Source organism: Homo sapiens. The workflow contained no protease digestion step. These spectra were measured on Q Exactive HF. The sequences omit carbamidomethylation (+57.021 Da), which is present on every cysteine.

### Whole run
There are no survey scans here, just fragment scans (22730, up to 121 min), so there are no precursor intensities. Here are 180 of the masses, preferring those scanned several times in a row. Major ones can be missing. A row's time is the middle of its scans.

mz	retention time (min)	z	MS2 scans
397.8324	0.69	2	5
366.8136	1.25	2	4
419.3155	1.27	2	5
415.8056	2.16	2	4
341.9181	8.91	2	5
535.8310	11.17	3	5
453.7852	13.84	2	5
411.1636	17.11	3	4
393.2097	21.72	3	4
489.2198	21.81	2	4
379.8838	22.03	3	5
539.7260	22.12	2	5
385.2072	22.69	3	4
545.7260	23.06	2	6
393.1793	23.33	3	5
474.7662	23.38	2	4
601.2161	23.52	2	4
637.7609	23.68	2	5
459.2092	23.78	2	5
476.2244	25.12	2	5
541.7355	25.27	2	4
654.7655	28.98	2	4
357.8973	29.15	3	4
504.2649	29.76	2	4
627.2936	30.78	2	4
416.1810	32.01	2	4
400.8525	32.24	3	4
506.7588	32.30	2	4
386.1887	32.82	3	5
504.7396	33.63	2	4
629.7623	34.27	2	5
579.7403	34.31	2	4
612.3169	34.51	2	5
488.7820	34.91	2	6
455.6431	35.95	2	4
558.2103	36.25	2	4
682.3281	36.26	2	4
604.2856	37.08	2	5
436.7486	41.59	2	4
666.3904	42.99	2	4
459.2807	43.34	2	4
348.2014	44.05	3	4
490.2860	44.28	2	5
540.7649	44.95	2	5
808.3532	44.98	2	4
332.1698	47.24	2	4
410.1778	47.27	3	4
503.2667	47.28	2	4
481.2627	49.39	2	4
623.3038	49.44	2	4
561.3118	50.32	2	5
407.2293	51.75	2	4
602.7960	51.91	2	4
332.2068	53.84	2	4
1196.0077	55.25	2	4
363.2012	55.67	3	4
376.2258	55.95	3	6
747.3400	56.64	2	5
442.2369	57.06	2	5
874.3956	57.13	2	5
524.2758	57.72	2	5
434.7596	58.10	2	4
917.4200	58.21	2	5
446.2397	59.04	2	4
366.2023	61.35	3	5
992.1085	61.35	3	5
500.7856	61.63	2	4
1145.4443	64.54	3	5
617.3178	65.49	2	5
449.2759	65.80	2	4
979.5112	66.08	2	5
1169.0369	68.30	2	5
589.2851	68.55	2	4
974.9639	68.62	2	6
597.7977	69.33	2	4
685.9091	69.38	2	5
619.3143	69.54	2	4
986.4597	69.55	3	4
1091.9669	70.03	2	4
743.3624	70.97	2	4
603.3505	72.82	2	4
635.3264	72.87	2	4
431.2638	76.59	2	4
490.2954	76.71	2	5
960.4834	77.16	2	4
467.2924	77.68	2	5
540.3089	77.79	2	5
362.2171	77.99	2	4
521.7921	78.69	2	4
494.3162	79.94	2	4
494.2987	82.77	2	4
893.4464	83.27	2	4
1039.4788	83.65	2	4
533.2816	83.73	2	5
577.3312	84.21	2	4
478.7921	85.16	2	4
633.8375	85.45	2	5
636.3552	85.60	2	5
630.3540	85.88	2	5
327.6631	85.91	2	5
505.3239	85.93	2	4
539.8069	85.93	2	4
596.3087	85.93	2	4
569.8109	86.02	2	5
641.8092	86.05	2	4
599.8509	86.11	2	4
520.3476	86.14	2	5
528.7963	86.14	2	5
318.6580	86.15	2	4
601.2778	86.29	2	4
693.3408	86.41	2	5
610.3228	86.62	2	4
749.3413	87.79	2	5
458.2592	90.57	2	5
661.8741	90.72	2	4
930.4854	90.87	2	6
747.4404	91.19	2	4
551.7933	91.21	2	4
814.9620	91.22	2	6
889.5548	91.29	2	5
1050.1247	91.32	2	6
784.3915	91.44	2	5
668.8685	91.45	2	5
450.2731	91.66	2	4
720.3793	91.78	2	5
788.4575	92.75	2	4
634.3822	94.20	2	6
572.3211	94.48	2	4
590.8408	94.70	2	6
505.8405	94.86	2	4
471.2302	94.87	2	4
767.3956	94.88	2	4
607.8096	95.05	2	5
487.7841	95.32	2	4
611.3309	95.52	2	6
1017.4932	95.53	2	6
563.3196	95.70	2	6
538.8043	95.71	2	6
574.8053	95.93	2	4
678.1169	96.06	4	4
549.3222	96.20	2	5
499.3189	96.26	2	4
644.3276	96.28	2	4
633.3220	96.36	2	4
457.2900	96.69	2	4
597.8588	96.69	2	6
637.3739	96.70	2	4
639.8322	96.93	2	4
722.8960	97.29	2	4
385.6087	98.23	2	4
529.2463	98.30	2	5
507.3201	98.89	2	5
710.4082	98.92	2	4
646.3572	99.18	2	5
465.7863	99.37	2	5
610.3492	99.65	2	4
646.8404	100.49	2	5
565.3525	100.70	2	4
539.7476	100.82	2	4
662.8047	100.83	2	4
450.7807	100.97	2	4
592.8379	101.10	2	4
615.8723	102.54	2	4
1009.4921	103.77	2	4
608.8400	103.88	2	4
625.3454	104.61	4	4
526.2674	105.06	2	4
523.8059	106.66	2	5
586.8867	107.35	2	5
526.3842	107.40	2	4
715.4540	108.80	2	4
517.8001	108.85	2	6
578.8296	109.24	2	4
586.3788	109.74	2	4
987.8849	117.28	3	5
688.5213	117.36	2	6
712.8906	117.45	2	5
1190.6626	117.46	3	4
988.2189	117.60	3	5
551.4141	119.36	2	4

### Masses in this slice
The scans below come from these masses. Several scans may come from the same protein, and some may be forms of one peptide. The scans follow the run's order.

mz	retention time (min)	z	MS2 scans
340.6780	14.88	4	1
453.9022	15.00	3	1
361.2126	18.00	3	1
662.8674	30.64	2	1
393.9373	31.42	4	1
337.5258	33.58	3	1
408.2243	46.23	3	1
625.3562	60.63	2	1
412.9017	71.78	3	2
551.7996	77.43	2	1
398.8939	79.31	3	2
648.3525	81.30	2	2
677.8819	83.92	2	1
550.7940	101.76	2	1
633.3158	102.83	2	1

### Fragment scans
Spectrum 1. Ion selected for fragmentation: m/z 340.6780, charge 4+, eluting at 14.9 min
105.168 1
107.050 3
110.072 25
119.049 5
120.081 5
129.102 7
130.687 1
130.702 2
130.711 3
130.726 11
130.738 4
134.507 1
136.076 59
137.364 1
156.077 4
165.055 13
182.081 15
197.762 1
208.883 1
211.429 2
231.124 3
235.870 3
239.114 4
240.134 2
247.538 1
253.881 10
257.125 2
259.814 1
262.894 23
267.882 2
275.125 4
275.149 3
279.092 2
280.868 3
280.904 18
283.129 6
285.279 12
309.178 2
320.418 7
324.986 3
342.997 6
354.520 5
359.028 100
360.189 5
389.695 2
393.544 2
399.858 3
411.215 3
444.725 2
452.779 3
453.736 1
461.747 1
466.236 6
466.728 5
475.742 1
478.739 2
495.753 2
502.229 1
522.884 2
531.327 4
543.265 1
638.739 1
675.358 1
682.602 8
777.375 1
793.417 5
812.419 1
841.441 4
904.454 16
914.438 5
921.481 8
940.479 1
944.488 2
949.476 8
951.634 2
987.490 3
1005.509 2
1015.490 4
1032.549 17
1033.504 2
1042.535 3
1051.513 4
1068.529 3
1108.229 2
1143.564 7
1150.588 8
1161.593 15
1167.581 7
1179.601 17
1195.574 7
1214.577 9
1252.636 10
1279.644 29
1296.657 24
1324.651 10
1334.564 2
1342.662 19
Assigned peaks:
ion	m/z
y1	182.081
y2	283.129
y6	841.441
y7++	478.739
b5	675.358
b9+++	393.544
y8-H2O++	543.265
y9-NH3	1214.577
b2-NH3	240.134
b2-H2O++	120.081
b4-NH3	502.229
b9-NH3	1161.593
Imm-H	110.072
Imm-Y	136.076
Candidate sequences:
1) KQFDRKHHTY (prob. 99%)

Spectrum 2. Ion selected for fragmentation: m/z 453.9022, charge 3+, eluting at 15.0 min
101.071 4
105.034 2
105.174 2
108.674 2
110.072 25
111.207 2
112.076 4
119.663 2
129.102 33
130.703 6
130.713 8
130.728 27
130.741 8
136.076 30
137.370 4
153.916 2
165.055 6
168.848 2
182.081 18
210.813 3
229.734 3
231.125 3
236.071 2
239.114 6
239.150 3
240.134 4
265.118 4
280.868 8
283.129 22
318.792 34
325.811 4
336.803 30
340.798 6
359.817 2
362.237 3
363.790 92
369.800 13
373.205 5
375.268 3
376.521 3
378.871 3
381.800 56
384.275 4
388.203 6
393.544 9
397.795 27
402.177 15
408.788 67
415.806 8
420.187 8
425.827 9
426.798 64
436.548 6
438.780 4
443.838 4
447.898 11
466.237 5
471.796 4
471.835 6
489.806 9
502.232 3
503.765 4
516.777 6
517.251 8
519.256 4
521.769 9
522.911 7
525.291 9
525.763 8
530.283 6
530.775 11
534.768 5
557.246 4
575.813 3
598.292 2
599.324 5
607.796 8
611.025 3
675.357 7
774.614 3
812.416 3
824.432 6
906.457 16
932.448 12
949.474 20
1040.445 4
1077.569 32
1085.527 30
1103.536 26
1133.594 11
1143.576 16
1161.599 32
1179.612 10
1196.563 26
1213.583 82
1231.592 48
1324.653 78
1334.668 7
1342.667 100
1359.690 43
Same neutral mass as scan 1, at another charge and at about the same time. Recurring here: that scan's b5, y1 and y2.
Assigned peaks:
ion	m/z
y1	182.081
y2	283.129
y3	420.187
y4	557.246
y8	1103.536
y9	1231.592
b4	519.256
b5	675.357
b8	1077.569
y2-H2O	265.118
y3-H2O	402.177
y8-H2O	1085.527
y9-H2O	1213.583
b2-H2O	239.150
b2-NH3	240.134
b4-NH3	502.232
b8-H2O++	530.283
b8-NH3++	530.775
b9-NH3	1161.599
prec-H2O+++	447.898
prec	1359.690
Imm-Q	101.071
Imm-H	110.072
Imm-Y	136.076
Candidate sequences:
1) KQFDRKHHTY (prob. 99%)

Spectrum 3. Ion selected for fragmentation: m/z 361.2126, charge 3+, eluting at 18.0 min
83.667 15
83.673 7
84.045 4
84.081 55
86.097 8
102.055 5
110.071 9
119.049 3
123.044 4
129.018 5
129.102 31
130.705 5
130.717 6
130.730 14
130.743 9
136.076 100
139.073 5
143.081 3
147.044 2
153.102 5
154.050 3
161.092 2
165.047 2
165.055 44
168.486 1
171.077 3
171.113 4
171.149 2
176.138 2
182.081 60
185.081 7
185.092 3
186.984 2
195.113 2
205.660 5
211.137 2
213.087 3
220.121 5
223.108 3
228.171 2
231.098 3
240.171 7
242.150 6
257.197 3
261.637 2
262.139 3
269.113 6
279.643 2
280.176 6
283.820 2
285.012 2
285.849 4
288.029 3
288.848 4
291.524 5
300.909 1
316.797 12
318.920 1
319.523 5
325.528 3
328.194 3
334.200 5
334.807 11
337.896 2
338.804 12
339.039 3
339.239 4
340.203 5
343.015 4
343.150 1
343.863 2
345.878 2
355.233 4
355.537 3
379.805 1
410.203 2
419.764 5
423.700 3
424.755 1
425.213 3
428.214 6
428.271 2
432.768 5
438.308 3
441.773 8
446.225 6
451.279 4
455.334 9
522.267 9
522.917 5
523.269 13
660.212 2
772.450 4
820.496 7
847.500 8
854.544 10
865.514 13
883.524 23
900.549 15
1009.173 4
Assigned peaks:
ion	m/z
y1	182.081
y2	269.113
b2	257.197
b2++	129.102
b4	455.334
b4++	228.171
b8	900.549
b2-NH3	240.171
b3-NH3	339.239
b4-NH3	438.308
b8-NH3	883.524
b8-H2O++	441.773
prec-NH3+++	355.537
int. KETS	446.225
Imm-E-H2O	84.045
Imm-K-NH3	84.081
Imm-E	102.055
Imm-Y	136.076
Candidate sequences:
1) KKVVKETSY (prob. 98%)

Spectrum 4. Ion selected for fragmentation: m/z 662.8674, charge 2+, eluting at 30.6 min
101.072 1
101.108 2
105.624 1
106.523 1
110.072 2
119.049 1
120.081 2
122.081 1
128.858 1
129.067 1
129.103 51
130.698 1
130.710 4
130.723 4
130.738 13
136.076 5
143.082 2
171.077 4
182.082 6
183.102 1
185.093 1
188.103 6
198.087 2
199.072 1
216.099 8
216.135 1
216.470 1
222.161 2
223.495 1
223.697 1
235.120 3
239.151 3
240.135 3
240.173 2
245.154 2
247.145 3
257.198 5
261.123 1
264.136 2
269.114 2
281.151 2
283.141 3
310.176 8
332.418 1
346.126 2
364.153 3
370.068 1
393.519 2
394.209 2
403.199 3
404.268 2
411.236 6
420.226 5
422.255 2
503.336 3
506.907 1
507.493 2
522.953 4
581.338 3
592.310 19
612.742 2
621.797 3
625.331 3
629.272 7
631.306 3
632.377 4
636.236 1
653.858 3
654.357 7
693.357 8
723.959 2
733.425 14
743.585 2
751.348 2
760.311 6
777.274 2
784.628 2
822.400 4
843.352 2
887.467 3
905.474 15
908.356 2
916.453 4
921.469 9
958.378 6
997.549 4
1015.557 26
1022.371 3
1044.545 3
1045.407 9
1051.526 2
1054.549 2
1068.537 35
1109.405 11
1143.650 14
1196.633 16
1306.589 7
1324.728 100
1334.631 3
Assigned peaks:
ion	m/z
y1	182.082
y2	310.176
y5	592.310
y6	693.357
y7	822.400
y8	921.469
y9	1068.537
y10	1196.633
b2	257.198
b3	404.268
b4	503.336
b5	632.377
b6	733.425
b9	1015.557
b10	1143.650
y3-H2O	420.226
b2-NH3	240.173
b9-H2O	997.549
a1	101.108
prec-H2O++	653.858
prec-NH3++	654.357
prec	1324.728
int. PGQ	283.141
int. PGQK	411.236
Imm-Q	101.072
Imm-F	120.081
Imm-Y	136.076
Candidate sequences:
1) KKFVETPGQKY (prob. 99%)

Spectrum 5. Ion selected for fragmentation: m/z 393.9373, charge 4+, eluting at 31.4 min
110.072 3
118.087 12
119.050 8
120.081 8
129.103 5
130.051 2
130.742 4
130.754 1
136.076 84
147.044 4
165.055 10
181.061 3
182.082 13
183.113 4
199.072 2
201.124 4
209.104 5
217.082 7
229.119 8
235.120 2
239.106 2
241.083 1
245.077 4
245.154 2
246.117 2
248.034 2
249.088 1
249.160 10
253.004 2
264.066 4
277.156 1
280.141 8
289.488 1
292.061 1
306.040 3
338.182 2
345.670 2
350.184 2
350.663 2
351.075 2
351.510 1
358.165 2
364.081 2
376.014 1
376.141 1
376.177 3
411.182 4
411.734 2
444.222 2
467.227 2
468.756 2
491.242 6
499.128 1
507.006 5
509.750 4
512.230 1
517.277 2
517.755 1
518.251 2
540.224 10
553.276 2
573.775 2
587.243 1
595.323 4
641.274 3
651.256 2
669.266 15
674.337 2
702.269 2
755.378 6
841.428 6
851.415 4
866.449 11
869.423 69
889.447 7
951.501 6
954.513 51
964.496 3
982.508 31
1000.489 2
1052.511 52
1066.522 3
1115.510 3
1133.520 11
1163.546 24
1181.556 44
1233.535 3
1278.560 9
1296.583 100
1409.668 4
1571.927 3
Assigned peaks:
ion	m/z
y1	182.082
y2	338.182
y3	467.227
y4	595.323
y6	866.449
y6+++	289.488
y7++	491.242
y8	1052.511
y8+++	351.510
y9	1181.556
y10	1296.583
y11	1409.668
b2	277.156
y8-H2O++	517.755
y8-NH3++	518.251
y9-H2O	1163.546
a2	249.160
int. LD-CO	201.124
int. DE-CO	217.082
int. LD	229.119
int. DE	245.077
Imm-Y	136.076
Candidate sequences:
1) YLDEADRDKERY (prob. 99%)

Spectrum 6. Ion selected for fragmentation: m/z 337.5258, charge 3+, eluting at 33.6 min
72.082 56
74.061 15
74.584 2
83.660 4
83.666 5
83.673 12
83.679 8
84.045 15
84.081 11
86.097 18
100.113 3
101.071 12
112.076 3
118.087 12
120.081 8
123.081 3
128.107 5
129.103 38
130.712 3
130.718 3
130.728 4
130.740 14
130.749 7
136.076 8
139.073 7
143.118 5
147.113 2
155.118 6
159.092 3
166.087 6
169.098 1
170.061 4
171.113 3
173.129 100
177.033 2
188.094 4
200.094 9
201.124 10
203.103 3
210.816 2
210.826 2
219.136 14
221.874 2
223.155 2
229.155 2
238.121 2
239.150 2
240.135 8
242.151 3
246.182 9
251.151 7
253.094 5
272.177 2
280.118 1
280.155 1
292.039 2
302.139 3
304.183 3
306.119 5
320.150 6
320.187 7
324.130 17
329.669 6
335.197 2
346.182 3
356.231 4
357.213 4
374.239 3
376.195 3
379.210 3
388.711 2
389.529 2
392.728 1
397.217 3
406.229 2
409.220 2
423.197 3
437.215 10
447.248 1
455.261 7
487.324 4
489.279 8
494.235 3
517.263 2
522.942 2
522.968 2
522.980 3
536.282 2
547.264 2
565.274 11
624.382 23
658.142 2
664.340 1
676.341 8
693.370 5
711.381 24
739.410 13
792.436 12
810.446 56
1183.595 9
Assigned peaks:
ion	m/z
y1	118.087
y2	246.182
y3	374.239
y4	487.324
y5	624.382
y6	739.410
y7	810.446
y8++	455.261
b2	201.124
b8++	447.248
y2-NH3	229.155
y3-H2O	356.231
y3-NH3	357.213
y5-NH3++	304.183
y7-H2O	792.436
y7-NH3++	397.217
a1	74.061
a2	173.129
int. VA-CO	143.118
int. VA	171.113
int. HI-CO	223.155
int. IQ	242.151
int. HI	251.151
int. DH	253.094
int. ADH	324.130
int. HIQ	379.210
int. VADH	423.197
int. ADHI	437.215
int. DHIQ	494.235
Imm-V	72.082
Imm-Q-NH3	84.045
Imm-K-NH3	84.081
Imm-L/I	86.097
Imm-Q	101.071
Candidate sequences:
1) TVADHIQKV (prob. 99%)

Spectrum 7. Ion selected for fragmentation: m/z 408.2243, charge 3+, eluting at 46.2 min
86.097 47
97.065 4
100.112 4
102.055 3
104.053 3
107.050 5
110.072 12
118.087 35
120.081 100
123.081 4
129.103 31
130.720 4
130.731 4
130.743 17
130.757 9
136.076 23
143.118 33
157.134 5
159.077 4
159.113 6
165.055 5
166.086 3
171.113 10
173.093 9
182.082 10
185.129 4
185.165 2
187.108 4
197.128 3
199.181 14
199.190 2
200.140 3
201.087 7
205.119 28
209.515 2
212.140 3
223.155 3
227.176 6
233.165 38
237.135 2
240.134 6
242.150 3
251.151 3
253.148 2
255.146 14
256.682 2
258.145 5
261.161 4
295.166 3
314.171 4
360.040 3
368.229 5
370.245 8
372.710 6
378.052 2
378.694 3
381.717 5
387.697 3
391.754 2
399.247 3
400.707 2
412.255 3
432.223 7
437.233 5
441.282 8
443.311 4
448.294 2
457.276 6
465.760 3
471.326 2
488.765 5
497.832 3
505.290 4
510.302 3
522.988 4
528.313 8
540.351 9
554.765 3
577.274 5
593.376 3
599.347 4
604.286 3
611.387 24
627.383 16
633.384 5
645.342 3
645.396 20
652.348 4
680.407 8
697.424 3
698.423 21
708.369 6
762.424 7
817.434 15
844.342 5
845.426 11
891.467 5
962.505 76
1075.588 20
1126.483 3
Assigned peaks:
ion	m/z
y1	118.087
y2	255.146
y3	368.229
y4	505.290
y4++	253.148
y5	633.384
y6	762.424
y6++	381.717
y7	891.467
y8	962.505
y9	1075.588
b2	261.161
y2-H2O	237.135
y6-H2O++	372.710
y7-H2O++	437.233
a2	233.165
int. LA-CO	157.134
int. AE-CO	173.093
int. LA	185.129
int. AE	201.087
int. HL-CO	223.155
int. EK-H2O	240.134
int. HL	251.151
int. EK	258.145
int. LAE	314.171
Imm-L/I	86.097
Imm-E	102.055
Imm-H	110.072
Imm-F	120.081
Candidate sequences:
1) FLAEEKHLHV (prob. 99%)

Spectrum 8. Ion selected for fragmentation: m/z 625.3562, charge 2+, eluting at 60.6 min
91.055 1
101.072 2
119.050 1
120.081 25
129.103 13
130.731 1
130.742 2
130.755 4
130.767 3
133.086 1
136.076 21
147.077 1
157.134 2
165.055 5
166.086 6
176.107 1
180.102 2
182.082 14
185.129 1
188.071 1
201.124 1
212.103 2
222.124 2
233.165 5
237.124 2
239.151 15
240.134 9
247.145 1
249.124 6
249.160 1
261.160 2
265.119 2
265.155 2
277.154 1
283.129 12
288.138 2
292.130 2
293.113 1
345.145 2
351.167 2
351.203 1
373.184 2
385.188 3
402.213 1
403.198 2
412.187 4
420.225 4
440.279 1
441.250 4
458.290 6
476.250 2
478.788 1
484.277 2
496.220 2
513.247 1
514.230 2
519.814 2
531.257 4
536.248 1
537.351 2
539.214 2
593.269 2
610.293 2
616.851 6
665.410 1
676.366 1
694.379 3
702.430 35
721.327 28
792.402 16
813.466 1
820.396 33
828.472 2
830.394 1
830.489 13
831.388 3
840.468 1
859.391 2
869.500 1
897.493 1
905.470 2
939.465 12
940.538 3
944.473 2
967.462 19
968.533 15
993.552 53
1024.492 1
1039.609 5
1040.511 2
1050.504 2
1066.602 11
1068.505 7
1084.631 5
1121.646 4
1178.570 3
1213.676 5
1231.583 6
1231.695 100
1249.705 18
Assigned peaks:
ion	m/z
y1	166.086
y2	265.155
y6	702.430
y7	830.489
y8	993.552
y9	1121.646
b3	420.225
b9	1084.631
y2-H2O	247.145
y7-NH3	813.466
b2-H2O	239.151
b2-NH3	240.134
b3-H2O	402.213
b3-NH3	403.198
b4-NH3	531.257
b7-NH3	897.493
b8-NH3	968.533
b8-H2O++	484.277
a1	101.072
prec	1249.705
int. PRIAV	537.351
Imm-F	120.081
Imm-Y	136.076
Candidate sequences:
1) QKYQPRIAVF (prob. 99%)
Likely also present: RTDYGQVFTY (2+, m/z 625.30): y1 182.082, y2 283.129, b3 373.184, b4 536.248, b5 593.269, b6 721.327, b7 820.396, b8 967.462, b9 1068.505

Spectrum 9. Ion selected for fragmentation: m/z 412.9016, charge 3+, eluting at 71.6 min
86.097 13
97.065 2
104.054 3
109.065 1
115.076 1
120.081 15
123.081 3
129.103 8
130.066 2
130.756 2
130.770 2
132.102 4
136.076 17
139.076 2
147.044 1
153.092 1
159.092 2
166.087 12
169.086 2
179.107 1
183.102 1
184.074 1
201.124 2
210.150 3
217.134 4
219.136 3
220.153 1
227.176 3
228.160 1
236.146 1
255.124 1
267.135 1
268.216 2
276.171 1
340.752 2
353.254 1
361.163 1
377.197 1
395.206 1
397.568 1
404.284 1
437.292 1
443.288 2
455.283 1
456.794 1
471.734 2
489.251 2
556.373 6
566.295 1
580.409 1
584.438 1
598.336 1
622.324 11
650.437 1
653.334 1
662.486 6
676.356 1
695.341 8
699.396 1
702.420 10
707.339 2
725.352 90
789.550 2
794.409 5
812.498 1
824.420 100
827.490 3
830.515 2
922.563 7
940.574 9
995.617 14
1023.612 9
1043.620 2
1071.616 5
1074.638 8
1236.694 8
Assigned peaks:
ion	m/z
y1	166.087
y5	653.334
b3++	236.146
b5	699.396
b6	827.490
b7	940.574
b8	1071.616
b7-H2O	922.563
a3	443.288
a8	1043.620
prec	1236.694
Imm-L/I	86.097
Imm-M	104.054
Imm-F	120.081
Imm-W	159.092
Candidate sequences:
1) RKWLDKLMF (prob. 99%)

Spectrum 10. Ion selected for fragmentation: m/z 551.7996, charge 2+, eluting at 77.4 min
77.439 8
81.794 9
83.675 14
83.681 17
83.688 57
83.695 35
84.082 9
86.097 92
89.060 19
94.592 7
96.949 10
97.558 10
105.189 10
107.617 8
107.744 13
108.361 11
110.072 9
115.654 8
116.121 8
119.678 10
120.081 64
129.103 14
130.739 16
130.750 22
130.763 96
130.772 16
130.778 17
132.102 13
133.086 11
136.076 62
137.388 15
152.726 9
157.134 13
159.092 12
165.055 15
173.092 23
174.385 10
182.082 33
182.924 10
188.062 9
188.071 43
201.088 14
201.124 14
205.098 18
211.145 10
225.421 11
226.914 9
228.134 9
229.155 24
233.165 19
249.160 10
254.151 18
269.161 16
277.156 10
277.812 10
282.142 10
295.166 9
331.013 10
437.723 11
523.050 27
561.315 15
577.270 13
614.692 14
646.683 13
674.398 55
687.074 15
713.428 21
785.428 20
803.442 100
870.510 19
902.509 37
Assigned peaks:
ion	m/z
y1	205.098
y4	561.315
y5	674.398
y6	803.442
y7	902.509
b2	201.088
b3-H2O	282.142
a2	173.092
Imm-L/I	86.097
Imm-W	159.092
Candidate sequences:
1) EAVELRSLW (prob. 99%)

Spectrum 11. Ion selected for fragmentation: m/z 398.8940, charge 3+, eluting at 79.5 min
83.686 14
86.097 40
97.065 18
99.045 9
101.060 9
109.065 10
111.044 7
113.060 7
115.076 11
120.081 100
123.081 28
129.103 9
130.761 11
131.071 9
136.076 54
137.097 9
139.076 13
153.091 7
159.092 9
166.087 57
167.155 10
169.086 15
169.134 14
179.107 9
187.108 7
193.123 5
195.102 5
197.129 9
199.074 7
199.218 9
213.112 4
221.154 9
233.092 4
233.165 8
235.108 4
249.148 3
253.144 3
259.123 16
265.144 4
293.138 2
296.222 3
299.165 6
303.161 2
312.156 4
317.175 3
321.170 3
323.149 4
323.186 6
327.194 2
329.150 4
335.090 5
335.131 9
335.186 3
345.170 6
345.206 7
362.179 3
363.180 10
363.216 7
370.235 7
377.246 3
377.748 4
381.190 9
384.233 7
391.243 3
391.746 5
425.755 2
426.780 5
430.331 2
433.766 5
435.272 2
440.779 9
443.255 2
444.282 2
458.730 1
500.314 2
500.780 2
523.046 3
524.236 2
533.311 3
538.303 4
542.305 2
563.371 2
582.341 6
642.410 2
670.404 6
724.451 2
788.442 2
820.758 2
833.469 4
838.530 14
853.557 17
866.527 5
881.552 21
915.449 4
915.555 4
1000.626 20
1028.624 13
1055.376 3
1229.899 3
Assigned peaks:
ion	m/z
y1	166.087
y2	329.150
b2++	129.103
b5	670.404
b6++	384.233
b7	866.527
b7++	433.766
b5-NH3++	327.194
a5	642.410
a7	838.530
Imm-L/I	86.097
Imm-F	120.081
Imm-Y	136.076
Imm-W	159.092
Candidate sequences:
1) KKWNLPVYF (prob. 99%)

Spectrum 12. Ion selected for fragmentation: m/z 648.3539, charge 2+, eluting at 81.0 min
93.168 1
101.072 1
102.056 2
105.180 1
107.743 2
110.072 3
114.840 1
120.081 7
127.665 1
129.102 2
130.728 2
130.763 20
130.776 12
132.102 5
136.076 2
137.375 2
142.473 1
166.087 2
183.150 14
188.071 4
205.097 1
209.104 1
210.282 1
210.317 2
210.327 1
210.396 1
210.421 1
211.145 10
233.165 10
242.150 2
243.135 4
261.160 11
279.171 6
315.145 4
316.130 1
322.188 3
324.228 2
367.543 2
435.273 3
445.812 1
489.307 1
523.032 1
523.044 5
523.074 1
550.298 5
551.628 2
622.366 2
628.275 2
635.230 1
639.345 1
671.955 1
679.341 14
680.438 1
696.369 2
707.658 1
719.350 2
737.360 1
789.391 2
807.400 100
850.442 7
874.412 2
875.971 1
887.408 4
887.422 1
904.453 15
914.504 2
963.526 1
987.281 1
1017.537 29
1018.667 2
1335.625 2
Assigned peaks:
ion	m/z
y1	166.087
y2	279.171
y4	489.307
b2	209.104
b3	322.188
b4	435.273
b5	550.298
b6	679.341
b7	807.400
b8	904.453
b9	1017.537
y2-H2O	261.160
b7-H2O	789.391
b8-NH3	887.422
prec-H2O++	639.345
int. PL-CO	183.150
int. PL	211.145
int. PLI	324.228
Imm-Q	101.072
Imm-E	102.056
Imm-H	110.072
Imm-F	120.081
Candidate sequences:
1) HAIIDEQPLIF (prob. 99%)

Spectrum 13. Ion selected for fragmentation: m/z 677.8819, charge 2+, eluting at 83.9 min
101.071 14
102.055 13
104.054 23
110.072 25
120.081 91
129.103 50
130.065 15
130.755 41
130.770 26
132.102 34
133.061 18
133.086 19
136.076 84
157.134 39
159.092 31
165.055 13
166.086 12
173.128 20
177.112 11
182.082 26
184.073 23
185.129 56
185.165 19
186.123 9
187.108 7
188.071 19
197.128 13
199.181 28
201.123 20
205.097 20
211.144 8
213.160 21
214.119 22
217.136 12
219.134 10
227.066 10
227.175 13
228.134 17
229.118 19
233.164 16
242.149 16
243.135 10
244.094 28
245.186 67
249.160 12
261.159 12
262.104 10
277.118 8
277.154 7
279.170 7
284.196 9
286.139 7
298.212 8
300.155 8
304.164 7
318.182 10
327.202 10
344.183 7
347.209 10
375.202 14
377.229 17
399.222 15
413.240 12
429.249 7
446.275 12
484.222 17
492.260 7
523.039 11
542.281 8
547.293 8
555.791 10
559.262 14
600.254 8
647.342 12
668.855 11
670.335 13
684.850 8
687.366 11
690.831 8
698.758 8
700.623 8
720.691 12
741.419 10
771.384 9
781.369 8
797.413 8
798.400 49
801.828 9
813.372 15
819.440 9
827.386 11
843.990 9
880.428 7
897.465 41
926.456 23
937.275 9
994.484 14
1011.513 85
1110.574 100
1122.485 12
Assigned peaks:
ion	m/z
y1	132.102
y2	245.186
b2	185.129
b3	298.212
b4	413.240
b5	542.281
b6	670.335
b7	798.400
b8	897.465
b9	1011.513
b10	1110.574
y2-H2O	227.175
b7-NH3	781.369
b9-NH3	994.484
a2	157.134
int. NVL	327.202
Imm-Q	101.071
Imm-E	102.055
Candidate sequences:
1) ALLDEQQVNVLL (prob. 99%)

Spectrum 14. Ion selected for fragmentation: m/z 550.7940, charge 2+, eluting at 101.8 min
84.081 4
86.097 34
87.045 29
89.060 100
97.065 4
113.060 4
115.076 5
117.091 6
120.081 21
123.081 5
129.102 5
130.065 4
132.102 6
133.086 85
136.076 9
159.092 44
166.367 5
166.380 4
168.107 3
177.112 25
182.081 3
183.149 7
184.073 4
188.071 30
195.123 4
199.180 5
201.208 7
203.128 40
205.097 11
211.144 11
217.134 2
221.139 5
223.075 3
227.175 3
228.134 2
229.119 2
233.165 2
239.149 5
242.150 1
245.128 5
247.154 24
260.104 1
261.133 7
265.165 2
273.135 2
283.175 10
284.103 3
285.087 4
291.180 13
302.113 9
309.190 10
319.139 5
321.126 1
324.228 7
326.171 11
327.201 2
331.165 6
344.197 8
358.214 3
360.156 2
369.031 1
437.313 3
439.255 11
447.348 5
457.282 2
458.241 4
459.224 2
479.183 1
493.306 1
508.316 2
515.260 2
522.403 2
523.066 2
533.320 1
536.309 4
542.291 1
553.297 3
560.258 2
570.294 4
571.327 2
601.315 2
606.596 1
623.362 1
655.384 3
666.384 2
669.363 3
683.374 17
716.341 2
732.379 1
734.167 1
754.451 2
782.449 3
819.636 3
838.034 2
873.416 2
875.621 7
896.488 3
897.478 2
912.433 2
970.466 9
Assigned peaks:
ion	m/z
y1	205.097
y2	319.139
b2	211.144
b3	324.228
b4	439.255
b5	536.309
b6	683.374
b7	782.449
b8	896.488
y2-NH3	302.113
y7-NH3	873.416
y8-NH3	970.466
a2	183.149
a5	508.316
a6	655.384
a7	754.451
int. PLD	326.171
int. PFV	344.197
int. DPF	360.156
int. PFVN	458.241
int. DPFV	459.224
int. PLDPF	570.294
int. PLDPFV	669.363
Imm-L/I	86.097
Imm-F	120.081
Imm-W	159.092
Candidate sequences:
1) LPLDPFVNW (prob. 99%)

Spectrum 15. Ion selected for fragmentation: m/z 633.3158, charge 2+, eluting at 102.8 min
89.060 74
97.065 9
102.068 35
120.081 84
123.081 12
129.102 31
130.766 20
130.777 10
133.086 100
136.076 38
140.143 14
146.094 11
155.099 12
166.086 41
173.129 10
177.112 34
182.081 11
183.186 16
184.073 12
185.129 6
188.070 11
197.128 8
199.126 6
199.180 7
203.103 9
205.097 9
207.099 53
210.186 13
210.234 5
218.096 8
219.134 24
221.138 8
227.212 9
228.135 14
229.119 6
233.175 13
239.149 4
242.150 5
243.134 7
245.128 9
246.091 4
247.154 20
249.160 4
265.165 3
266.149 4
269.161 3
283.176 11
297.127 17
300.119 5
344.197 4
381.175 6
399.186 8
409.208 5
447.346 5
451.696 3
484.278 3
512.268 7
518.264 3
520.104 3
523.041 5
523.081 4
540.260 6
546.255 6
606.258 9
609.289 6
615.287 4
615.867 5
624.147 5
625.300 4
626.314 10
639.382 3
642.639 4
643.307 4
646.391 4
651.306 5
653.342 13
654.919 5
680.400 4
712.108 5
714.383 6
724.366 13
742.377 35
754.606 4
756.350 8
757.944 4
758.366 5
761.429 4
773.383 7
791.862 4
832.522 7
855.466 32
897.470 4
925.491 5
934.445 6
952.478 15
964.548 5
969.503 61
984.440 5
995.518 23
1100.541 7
Assigned peaks:
ion	m/z
y1	166.086
y2	297.127
b2	245.128
b3	344.197
b6	643.307
b7	742.377
b8	855.466
b9	969.503
b10	1100.541
b6-H2O	625.300
b7-H2O	724.366
b9-NH3	952.478
a7	714.383
int. PDS	300.119
int. VPDS	399.186
int. PVPD	409.208
int. PDSVL	512.268
int. PDSVLN	626.314
Imm-F	120.081
Candidate sequences:
1) FPVPDSVLNMF (prob. 99%)

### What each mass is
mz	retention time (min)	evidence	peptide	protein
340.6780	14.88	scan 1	KQFDRKHHTY	MAGEF1
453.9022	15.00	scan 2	KQFDRKHHTY	MAGEF1
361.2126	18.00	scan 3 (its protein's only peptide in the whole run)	KKVVKETSY	MTCH1 (rests on one peptide)
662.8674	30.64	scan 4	KKFVETPGQKY	SSB
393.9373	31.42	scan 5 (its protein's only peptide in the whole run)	YLDEADRDKERY	HMG20A (rests on one peptide)
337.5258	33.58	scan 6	TVADHIQKV	COPG1
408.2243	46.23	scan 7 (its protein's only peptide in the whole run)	FLAEEKHLHV	RDH11 (rests on one peptide)
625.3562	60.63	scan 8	QKYQPRIAVF	TDG
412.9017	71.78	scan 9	RKWLDKLMF	ELP1
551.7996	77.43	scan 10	EAVELRSLW	PRXL2B
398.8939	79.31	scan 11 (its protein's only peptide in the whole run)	KKWNLPVYF	COG2 (rests on one peptide)
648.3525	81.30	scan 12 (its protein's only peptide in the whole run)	HAIIDEQPLIF	LIMS1 (rests on one peptide)
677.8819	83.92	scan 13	ALLDEQQVNVLL	ID1
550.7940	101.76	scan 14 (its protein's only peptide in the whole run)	LPLDPFVNW	GPR160 (rests on one peptide)
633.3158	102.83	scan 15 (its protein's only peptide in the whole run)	FPVPDSVLNMF	USB1 (rests on one peptide)